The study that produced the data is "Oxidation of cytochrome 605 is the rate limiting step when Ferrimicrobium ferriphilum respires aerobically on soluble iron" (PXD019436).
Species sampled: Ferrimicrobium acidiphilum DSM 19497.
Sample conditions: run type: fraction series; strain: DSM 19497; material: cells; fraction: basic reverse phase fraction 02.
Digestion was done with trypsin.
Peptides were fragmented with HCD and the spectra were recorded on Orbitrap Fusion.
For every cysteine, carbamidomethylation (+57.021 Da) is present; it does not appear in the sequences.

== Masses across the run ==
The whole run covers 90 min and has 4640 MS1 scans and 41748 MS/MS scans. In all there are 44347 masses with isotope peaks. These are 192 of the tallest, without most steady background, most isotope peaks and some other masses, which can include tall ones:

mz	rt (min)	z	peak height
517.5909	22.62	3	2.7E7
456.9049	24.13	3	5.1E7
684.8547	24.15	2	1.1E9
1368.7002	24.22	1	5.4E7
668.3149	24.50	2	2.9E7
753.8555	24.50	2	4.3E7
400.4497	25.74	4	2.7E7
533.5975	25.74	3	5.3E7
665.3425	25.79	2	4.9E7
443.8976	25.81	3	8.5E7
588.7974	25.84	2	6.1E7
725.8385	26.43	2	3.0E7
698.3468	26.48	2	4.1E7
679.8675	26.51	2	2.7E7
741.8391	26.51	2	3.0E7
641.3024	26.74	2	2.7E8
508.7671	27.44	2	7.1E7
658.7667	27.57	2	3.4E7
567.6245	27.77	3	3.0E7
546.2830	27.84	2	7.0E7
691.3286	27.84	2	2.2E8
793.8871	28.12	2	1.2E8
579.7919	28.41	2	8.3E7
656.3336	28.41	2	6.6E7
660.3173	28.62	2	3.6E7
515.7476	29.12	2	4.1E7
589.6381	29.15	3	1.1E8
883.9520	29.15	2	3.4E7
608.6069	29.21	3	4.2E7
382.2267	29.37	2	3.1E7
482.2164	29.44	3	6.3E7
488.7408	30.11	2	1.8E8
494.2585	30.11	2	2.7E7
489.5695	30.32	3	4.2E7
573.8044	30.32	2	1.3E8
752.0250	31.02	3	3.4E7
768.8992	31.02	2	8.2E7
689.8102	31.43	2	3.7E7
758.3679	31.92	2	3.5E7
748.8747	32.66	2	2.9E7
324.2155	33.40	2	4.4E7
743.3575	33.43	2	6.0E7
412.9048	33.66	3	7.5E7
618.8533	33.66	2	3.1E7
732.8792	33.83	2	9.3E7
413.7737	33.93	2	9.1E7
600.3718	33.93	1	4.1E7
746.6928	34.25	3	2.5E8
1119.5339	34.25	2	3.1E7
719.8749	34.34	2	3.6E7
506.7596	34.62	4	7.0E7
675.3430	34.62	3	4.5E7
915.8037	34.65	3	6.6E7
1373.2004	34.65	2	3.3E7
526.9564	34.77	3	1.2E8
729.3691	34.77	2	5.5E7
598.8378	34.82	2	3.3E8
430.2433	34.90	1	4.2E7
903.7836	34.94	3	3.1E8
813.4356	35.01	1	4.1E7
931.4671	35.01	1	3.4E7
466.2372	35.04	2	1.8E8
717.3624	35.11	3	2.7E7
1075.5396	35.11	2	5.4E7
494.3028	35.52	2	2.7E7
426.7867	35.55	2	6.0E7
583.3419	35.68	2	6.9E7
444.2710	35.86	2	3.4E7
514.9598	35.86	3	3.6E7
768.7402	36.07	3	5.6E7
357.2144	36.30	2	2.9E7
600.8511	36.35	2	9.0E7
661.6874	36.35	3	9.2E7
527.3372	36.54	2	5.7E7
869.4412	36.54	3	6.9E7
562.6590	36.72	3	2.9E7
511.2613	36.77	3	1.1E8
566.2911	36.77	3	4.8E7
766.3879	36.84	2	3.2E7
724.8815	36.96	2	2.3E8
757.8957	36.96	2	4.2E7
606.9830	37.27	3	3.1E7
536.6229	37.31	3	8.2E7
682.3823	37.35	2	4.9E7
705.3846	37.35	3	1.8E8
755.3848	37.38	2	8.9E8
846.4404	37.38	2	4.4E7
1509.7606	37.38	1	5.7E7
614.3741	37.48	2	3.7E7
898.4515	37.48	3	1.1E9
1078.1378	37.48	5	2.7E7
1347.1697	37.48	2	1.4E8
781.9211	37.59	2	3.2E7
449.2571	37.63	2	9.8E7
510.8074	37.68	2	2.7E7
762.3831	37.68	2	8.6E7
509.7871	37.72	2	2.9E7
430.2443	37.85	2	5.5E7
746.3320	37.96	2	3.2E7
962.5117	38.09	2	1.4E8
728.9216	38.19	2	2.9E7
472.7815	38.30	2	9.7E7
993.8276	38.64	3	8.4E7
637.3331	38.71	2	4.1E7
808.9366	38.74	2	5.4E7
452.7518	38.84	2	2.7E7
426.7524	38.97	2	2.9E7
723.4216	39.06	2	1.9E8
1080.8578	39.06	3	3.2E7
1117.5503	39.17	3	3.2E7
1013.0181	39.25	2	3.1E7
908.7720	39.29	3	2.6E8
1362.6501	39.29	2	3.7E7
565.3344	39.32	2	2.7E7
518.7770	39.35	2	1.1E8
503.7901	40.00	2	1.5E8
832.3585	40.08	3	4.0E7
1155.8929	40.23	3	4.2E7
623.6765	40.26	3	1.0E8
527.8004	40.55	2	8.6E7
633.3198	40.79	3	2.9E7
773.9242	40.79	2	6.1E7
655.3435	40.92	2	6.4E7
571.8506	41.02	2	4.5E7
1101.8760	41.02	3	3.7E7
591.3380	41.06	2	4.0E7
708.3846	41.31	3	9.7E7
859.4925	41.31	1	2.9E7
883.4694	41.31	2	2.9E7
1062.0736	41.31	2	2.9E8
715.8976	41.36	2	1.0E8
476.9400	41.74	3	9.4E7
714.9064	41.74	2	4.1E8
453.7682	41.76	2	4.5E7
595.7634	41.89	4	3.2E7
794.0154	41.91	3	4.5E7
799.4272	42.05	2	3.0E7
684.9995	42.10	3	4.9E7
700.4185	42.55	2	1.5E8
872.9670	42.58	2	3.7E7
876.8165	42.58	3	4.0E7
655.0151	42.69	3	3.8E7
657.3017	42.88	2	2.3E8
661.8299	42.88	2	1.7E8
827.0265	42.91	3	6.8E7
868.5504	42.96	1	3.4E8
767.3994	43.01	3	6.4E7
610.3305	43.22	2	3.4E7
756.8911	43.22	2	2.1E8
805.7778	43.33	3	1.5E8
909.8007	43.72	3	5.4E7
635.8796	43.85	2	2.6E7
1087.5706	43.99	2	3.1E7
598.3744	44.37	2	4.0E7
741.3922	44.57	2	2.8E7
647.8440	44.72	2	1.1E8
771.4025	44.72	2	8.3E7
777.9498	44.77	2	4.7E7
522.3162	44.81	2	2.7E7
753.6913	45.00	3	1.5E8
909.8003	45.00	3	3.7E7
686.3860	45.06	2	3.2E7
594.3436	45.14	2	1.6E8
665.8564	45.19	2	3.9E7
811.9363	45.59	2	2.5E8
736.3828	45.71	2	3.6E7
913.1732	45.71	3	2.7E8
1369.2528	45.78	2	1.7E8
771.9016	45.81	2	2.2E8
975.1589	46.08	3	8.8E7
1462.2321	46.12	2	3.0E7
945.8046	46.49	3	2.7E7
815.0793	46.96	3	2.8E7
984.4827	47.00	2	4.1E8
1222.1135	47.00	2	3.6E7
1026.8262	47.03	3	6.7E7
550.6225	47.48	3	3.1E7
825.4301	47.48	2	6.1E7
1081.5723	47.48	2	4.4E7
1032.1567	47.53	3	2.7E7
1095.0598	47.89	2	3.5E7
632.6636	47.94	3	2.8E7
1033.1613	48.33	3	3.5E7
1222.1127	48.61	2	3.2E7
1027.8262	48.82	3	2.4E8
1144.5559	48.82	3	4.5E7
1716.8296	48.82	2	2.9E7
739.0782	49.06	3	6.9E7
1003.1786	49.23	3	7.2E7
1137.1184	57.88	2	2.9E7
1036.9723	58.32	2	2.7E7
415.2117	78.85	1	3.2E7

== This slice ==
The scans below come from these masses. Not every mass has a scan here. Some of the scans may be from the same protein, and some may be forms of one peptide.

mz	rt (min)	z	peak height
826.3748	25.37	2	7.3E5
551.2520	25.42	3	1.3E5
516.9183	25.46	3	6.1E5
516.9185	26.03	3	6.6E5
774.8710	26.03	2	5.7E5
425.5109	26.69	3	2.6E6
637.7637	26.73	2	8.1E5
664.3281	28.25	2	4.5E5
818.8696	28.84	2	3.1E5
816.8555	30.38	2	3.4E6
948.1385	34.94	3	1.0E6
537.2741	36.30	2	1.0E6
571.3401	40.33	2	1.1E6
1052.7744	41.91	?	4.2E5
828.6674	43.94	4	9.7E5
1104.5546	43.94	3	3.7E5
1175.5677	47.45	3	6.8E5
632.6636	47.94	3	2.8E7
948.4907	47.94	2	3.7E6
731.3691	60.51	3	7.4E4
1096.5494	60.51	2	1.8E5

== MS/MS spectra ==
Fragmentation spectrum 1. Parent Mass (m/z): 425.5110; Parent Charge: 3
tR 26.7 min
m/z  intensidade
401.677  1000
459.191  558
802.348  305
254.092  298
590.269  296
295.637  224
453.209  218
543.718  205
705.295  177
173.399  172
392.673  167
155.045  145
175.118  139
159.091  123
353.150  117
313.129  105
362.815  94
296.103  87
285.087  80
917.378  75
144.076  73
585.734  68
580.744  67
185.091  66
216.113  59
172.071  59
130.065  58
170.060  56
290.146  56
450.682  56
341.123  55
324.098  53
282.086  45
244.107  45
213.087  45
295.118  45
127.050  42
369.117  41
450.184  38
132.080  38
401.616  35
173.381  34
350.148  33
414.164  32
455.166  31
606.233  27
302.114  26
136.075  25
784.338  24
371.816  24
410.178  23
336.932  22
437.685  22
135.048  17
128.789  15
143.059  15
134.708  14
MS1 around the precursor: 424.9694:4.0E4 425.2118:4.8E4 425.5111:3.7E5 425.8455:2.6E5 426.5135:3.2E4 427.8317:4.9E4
What it could be:
#1 NGWDPDHYDR | 99%
Fragment assignments: y1 175.118, y2 290.146, y3 453.209, y4 590.269, y4 2+ 295.637, y5 705.295, y5 2+ 353.150, y6 802.348, y6 2+ 401.677, y7 917.378, y7 2+ 459.191, y9 2+ 580.744, b2 172.071, y6-H2O 784.338, y6-H2O 2+ 392.673, y7-H2O 2+ 450.184, y7-NH3 2+ 450.682, y8-NH3 2+ 543.718, b2-NH3 155.045, b3-NH3 341.123, b4-H2O 455.166, a2 144.076, internal DP-CO 185.091, internal DP 213.087, internal GW-CO 216.113, internal GW 244.107, internal WD 302.114, internal PDH 350.148, Y immonium 136.075, W immonium 159.091

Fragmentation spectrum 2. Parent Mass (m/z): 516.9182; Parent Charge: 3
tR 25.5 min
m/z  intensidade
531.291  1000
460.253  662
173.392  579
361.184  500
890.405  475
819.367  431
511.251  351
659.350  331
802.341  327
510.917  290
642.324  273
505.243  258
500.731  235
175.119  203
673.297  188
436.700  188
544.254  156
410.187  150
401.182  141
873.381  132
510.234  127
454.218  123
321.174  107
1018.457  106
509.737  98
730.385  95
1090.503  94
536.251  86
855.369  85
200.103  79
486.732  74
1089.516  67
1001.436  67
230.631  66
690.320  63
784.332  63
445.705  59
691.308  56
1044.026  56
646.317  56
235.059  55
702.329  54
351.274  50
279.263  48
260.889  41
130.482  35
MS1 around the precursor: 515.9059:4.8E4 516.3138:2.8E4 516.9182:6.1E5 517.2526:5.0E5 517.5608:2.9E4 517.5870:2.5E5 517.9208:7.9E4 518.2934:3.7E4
What it could be:
#1 QERFEEAQAVAN(deam)R | 95%
Fragment assignments: y1 175.119, y3 361.184, y4 460.253, y4 2+ 230.631, y5 531.291, y6 659.350, y7 730.385, y11 2+ 646.317, b5 690.320, b6 819.367, b6 2+ 410.187, b7 890.405, b7 2+ 445.705, b8 1018.457, b8 2+ 509.737, b9 1089.516, y6-NH3 642.324, y12-NH3 2+ 702.329, b4-NH3 544.254, b5-NH3 673.297, b6-NH3 802.341, b6-H2O 2+ 401.182, b7-NH3 873.381, b7-H2O 2+ 436.700, b8-NH3 1001.436, b8-H2O 2+ 500.731, b9-H2O 2+ 536.251, precursor-H2O 3+ 510.917, precursor-NH3 3+ 511.251, internal AQ 200.103

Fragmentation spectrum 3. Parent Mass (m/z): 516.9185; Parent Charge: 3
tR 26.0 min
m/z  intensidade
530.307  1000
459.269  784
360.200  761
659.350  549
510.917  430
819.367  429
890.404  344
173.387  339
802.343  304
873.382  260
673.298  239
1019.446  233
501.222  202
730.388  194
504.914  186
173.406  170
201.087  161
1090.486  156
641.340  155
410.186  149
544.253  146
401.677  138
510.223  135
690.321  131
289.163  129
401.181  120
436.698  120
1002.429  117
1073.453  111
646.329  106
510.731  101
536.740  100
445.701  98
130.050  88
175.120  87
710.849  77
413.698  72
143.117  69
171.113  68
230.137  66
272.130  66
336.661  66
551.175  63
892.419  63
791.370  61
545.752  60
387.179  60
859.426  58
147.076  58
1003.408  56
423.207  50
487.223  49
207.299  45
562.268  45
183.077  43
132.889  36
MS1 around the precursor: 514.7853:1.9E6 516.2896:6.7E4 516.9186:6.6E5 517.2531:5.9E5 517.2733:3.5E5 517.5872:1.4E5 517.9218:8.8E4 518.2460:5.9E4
Same precursor as scan 2. A modification may sit on another residue here, which would move the fragments between the two sites. The peaks in common include that scan's b6, b6 2+, b7, b7 2+, y1, y6, y7 and y11 2+.
What it could be:
#1 QERFEEAQ(deam)AVANR | 99%
Fragment assignments: y1 175.120, y2 289.163, y3 360.200, y4 459.269, y4 2+ 230.137, y5 530.307, y6 659.350, y7 730.388, y8 859.426, y11 2+ 646.329, y12 2+ 710.849, b5 690.321, b6 819.367, b6 2+ 410.186, b7 890.404, b7 2+ 445.701, b8 1019.446, b8 2+ 510.223, b9 1090.486, b4-NH3 544.253, b5-NH3 673.298, b5-H2O 2+ 336.661, b6-NH3 802.343, b6-H2O 2+ 401.181, b6-NH3 2+ 401.677, b7-NH3 873.382, b7-H2O 2+ 436.698, b8-NH3 1002.429, b8-H2O 2+ 501.222, b9-NH3 1073.453, b9-H2O 2+ 536.740, a6 791.370, precursor-H2O 3+ 510.917, internal AV-CO 143.117, internal AV 171.113, internal EA-H2O 183.077, internal EA 201.087, internal ERFE 562.268

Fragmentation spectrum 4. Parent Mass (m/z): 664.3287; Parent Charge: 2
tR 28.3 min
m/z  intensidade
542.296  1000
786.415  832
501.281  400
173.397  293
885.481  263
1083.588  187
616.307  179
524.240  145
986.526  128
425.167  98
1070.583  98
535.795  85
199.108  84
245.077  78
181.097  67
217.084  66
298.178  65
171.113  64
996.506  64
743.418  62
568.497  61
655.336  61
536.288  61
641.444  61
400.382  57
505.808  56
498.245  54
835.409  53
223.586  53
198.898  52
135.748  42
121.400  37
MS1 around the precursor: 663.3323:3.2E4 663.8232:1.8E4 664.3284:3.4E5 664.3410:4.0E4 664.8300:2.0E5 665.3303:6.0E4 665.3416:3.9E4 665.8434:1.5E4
What it could be:
#1 DEPTVGLDPQTR | 99%
Fragment assignments: y4 501.281, y5 616.307, y7 786.415, y8 885.481, y9 986.526, y10 1083.588, y10 2+ 542.296, b2 245.077, b4-H2O 425.167, b5-H2O 524.240, a2 217.084, internal GL 171.113, internal PT-H2O 181.097, internal PT 199.108, internal PTV 298.178

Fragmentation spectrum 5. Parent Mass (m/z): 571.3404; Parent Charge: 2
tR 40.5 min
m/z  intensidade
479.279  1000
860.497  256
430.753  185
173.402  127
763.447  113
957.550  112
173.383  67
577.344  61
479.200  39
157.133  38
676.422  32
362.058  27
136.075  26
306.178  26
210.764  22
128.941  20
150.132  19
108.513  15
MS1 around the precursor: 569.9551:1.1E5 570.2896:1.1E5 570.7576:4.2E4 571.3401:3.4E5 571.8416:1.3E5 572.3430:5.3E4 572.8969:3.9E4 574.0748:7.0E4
What it could be:
#1 ALPPSVFAAIR | 99%
Fragment assignments: y5 577.344, y7 763.447, y8 860.497, y8 2+ 430.753, y9 957.550, y9 2+ 479.279, a2 157.133

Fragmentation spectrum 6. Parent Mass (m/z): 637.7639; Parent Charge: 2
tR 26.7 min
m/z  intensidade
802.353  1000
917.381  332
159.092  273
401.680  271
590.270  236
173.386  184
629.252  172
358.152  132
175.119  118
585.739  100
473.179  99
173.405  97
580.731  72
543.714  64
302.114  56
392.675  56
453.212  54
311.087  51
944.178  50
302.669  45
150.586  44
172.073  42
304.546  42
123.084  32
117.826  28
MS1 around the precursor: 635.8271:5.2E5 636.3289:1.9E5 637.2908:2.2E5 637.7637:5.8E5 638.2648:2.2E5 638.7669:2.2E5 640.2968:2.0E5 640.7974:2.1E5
Same neutral mass as scan 1, at another charge and at about the same time. Shared peaks include that scan's b2, y1, y3, y4, y6, y6 2+ and y7.
What it could be:
#1 NGWDPDHYDR | 99%
Fragment assignments: y1 175.119, y3 453.212, y4 590.270, y6 802.353, y6 2+ 401.680, y7 917.381, b2 172.073, b3 358.152, b4 473.179, y6-H2O 2+ 392.675, y8-NH3 2+ 543.714, precursor-NH3 2+ 629.252, internal WD 302.114, W immonium 159.092

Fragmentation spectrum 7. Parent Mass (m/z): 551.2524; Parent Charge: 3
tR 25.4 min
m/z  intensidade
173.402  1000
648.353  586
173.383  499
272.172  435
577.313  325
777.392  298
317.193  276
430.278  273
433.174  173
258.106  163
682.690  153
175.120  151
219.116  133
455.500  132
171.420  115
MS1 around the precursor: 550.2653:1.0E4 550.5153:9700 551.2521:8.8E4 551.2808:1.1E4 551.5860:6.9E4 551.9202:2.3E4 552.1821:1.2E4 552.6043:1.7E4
What it could be:
#1 M(ox)VDAGQEQEAM(ox)LAAR | 99%
Fragment assignments: y1 175.120, y3 317.193, y4 430.278, y5 577.313, y6 648.353, y7 777.392, b4 433.174, a2 219.116

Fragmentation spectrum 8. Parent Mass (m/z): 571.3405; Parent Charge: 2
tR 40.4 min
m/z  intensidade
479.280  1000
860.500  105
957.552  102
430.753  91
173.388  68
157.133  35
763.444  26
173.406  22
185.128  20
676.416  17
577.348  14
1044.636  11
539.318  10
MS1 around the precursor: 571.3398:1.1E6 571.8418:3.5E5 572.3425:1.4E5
Same precursor as scan 5 and at about the same time. Recurring here: scan 5's y5, y7, y8, y8 2+, y9 and y9 2+.
What it could be:
#1 ALPPSVFAAIR | 99%
Fragment assignments: y5 577.348, y6 676.416, y7 763.444, y8 860.500, y8 2+ 430.753, y9 957.552, y9 2+ 479.280, b2 185.128, a2 157.133

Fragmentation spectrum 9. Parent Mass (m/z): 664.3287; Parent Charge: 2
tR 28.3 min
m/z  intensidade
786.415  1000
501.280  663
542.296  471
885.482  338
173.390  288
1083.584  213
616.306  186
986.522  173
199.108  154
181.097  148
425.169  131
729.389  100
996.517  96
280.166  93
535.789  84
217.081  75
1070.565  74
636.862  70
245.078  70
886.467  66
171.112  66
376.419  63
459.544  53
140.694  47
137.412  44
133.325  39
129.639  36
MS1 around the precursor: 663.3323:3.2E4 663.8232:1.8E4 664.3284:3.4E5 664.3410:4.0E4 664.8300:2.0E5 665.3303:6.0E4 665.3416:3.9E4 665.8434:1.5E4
Same precursor as scan 4 and at about the same time. The peaks in common include that scan's b2, y4, y5, y7, y8, y9, y10 and y10 2+.
What it could be:
#1 DEPTVGLDPQTR | 99%
Fragment assignments: y4 501.280, y5 616.306, y6 729.389, y7 786.415, y8 885.482, y9 986.522, y10 1083.584, y10 2+ 542.296, b2 245.078, b4-H2O 425.169, a2 217.081, internal GL 171.112, internal PT-H2O 181.097, internal PT 199.108

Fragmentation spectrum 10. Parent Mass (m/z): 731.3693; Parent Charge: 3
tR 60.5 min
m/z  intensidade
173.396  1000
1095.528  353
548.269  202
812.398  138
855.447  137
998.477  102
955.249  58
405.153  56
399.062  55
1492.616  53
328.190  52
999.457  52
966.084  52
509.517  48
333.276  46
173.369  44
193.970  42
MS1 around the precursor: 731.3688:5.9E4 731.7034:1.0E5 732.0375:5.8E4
What it could be:
#1 LVDVGLEELEPWFDDLFR | 90%
Fragment assignments: y6 812.398, y7 998.477, y8 1095.528, y8 2+ 548.269, b3 328.190, b8 855.447

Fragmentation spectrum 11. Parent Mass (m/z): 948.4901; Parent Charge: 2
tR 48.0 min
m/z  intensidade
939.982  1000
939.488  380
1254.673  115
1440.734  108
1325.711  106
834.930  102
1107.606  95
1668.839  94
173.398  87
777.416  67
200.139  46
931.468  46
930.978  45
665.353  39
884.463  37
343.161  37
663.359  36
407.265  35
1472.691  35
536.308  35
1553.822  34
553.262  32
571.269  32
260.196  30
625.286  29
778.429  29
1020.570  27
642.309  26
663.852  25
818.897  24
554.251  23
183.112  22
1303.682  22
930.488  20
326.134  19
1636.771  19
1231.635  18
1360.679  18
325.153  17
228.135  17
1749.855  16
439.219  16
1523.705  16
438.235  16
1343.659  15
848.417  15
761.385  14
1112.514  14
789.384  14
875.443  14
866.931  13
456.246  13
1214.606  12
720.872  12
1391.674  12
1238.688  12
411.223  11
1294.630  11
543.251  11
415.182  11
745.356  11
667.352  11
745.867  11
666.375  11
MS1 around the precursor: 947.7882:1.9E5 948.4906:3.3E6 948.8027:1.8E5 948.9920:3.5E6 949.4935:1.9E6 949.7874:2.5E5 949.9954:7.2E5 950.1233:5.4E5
What it could be:
#1 QVDLDAFSNKIEEFLK | 99%
Fragment assignments: y2 260.196, y3 407.265, y4 536.308, y5 665.353, y6 778.429, y8 1020.570, y9 1107.606, y10 1254.673, y11 1325.711, y11 2+ 663.359, y12 1440.734, y12 2+ 720.872, y13 1553.822, y13 2+ 777.416, y14 1668.839, y14 2+ 834.930, y15 2+ 884.463, b2 228.135, b3 343.161, b4 456.246, b5 571.269, b6 642.309, b7 789.384, b11 1231.635, b12 1360.679, b13 2+ 745.356, b14 1636.771, b14 2+ 818.897, b15 1749.855, b15 2+ 875.443, b3-H2O 325.153, b3-NH3 326.134, b4-H2O 438.235, b4-NH3 439.219, b5-H2O 553.262, b5-NH3 554.251, b6-NH3 625.286, b11-NH3 1214.606, b12-NH3 1343.659, b13-NH3 1472.691, b15-NH3 2+ 866.931, a2 200.139, a7 761.385, precursor-H2O 2+ 939.488, precursor-NH3 2+ 939.982, internal DLDA 415.182

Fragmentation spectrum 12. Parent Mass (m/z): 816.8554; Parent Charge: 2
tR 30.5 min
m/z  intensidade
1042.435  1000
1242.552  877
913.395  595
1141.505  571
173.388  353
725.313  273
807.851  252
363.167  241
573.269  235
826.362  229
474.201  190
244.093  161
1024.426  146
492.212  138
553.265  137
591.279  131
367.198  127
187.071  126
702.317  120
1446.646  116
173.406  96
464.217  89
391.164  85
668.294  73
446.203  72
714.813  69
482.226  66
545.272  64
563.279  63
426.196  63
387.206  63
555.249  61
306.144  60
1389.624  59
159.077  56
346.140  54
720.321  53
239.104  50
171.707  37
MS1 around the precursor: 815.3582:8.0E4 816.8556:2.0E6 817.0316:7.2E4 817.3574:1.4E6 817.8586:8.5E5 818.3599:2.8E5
What it could be:
#1 GEGFTVESTGDADKGY | 99%
Fragment assignments: y2 239.104, y3 367.198, y4 482.226, y5 553.265, y6 668.294, y7 725.313, y8 826.362, y9 913.395, y10 1042.435, y11 1141.505, y12 1242.552, y13 1389.624, y14 1446.646, b2 187.071, b3 244.093, b4 391.164, b5 492.212, b6 591.279, b7 720.321, y4-H2O 464.217, y10-H2O 1024.426, y14-H2O 2+ 714.813, b5-H2O 474.201, b6-H2O 573.269, b7-H2O 702.317, a2 159.077, a4 363.167, precursor-H2O 2+ 807.851, internal GFT 306.144

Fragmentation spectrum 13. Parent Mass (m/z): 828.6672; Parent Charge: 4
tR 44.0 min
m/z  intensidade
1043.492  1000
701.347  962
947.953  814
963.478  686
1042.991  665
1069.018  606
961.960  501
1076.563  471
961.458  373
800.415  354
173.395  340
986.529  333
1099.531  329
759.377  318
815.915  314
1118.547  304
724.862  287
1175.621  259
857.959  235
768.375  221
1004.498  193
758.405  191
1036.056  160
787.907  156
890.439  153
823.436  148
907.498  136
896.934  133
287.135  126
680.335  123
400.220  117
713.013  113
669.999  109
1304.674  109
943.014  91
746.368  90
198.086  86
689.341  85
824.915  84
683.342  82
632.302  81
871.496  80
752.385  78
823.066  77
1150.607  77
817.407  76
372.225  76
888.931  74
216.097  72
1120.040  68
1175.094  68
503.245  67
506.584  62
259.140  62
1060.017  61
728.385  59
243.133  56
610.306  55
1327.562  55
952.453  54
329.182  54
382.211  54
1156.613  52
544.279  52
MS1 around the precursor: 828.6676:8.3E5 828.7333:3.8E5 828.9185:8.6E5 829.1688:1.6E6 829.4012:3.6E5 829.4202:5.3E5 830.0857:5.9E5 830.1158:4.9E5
What it could be:
#1 VLSSHEAHSSIASAASLMDLEVIYVPTGPDSK | 90%
Fragment assignments: y5 503.245, y7 701.347, y8 800.415, y9 963.478, y10 1076.563, y11 1175.621, y12 1304.674, b12 2+ 610.306, b14 2+ 689.341, b15 2+ 724.862, b16 2+ 768.375, b17 2+ 824.915, b18 2+ 890.439, b19 2+ 947.953, b19 3+ 632.302, b20 2+ 1004.498, b20 3+ 669.999, b21 2+ 1069.018, b21 3+ 713.013, b22 2+ 1118.547, b23 2+ 1175.094, y7-H2O 683.342, b14-H2O 2+ 680.335, b16-H2O 2+ 759.377, b17-H2O 2+ 815.915, b21-H2O 2+ 1060.017, internal LE 243.133

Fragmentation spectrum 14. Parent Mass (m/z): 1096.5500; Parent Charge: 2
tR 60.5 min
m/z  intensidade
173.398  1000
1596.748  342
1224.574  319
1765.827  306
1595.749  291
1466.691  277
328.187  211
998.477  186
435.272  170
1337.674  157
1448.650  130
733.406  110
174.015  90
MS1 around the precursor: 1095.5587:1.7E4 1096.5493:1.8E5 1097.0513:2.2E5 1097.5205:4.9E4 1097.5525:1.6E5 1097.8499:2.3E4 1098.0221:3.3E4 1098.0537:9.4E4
What it could be:
#1 LVDVGLEELEPWFDDLFR | 90%
Fragment assignments: y3 435.272, y7 998.477, y9 1224.574, y10 1337.674, y11 1466.691, y12 1595.749, y14 1765.827, b3 328.187, y12 isotope 1596.748

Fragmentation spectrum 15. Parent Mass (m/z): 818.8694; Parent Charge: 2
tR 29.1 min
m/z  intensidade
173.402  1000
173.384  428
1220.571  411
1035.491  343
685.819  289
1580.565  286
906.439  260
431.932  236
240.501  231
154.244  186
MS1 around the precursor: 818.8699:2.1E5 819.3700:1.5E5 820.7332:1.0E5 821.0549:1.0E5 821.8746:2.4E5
What it could be:
#1 MVDAGQEQ(deam)EAM(ox)LAAR | 55%
#2 anything else | 45%
Fragment assignments: y8 906.439, y9 1035.491, y11 1220.571

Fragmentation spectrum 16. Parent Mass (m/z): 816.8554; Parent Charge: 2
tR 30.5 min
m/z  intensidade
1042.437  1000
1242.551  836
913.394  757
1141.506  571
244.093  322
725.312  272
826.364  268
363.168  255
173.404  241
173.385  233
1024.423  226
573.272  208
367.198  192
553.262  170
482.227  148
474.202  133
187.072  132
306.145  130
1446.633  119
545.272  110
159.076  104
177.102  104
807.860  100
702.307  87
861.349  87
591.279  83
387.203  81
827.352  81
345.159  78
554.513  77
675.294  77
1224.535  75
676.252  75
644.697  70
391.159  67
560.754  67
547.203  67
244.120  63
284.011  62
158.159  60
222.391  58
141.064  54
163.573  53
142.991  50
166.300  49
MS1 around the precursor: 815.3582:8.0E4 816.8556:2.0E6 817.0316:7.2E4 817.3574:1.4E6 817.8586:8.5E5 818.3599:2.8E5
The same precursor as scan 12 and at about the same time. Recurring here: scan 12's y5, y7, y8, y9, y10, y11, y12 and y14.
What it could be:
#1 GEGFTVESTGDADKGY | 99%
Fragment assignments: y3 367.198, y4 482.227, y5 553.262, y7 725.312, y8 826.364, y9 913.394, y10 1042.437, y11 1141.506, y12 1242.551, y14 1446.633, b2 187.072, b3 244.093, b4 391.159, b6 591.279, y10-H2O 1024.423, y12-H2O 1224.535, b5-H2O 474.202, b6-H2O 573.272, b7-H2O 702.307, a2 159.076, a4 363.168, precursor-H2O 2+ 807.860, internal GFT 306.145

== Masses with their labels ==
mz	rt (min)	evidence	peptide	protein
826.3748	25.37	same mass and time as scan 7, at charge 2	M(ox)VDAGQEQEAM(ox)LAAR	infB
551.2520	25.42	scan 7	M(ox)VDAGQEQEAM(ox)LAAR	infB
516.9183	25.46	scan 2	QERFEEAQAVAN(deam)R	sunS1
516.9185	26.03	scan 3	QERFEEAQ(deam)AVANR	sunS1
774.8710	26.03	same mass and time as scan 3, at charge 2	QERFEEAQ(deam)AVANR	sunS1
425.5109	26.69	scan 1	NGWDPDHYDR	ddc
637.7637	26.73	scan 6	NGWDPDHYDR	ddc
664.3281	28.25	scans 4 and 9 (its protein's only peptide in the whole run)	DEPTVGLDPQTR	drrA3 (rests on one peptide)
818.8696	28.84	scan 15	MVDAGQEQ(deam)EAM(ox)LAAR (uncertain)	infB, if the peptide is right
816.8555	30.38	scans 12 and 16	GEGFTVESTGDADKGY	Uncharacterized protein (A0A0D8FTL5)
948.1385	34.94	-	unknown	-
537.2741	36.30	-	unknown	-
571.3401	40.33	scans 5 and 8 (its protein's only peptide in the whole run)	ALPPSVFAAIR	lldD (rests on one peptide)
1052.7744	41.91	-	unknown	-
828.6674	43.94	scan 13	VLSSHEAHSSIASAASLMDLEVIYVPTGPDSK	ddc
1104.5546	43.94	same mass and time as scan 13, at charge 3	VLSSHEAHSSIASAASLMDLEVIYVPTGPDSK	ddc
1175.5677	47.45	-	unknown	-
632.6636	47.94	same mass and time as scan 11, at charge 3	QVDLDAFSNKIEEFLK	Uncharacterized protein (A0A0D8FTL5)
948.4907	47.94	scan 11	QVDLDAFSNKIEEFLK	Uncharacterized protein (A0A0D8FTL5)
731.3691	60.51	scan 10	LVDVGLEELEPWFDDLFR	sunS1
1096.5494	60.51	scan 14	LVDVGLEELEPWFDDLFR	sunS1

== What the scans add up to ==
- Scans 1, 6 and 13: 2 peptides of L-2,4-diaminobutyrate decarboxylase (ddc, A0A0D8FQK6). These scans cover residues 170-201 and 397-406 of its 458 residues.
- Scans 2, 3, 10 and 14: 2 peptides of SPBc2 prophage-derived glycosyltransferase SunS (sunS1, A0A0D8FWE2). These scans cover residues 80-97 and 357-369 of its 498 residues.
- Scans 11, 12 and 16: 2 peptides of Uncharacterized protein (FEAC_18280, A0A0D8FTL5). These scans cover residues 13-44 of its 128 residues.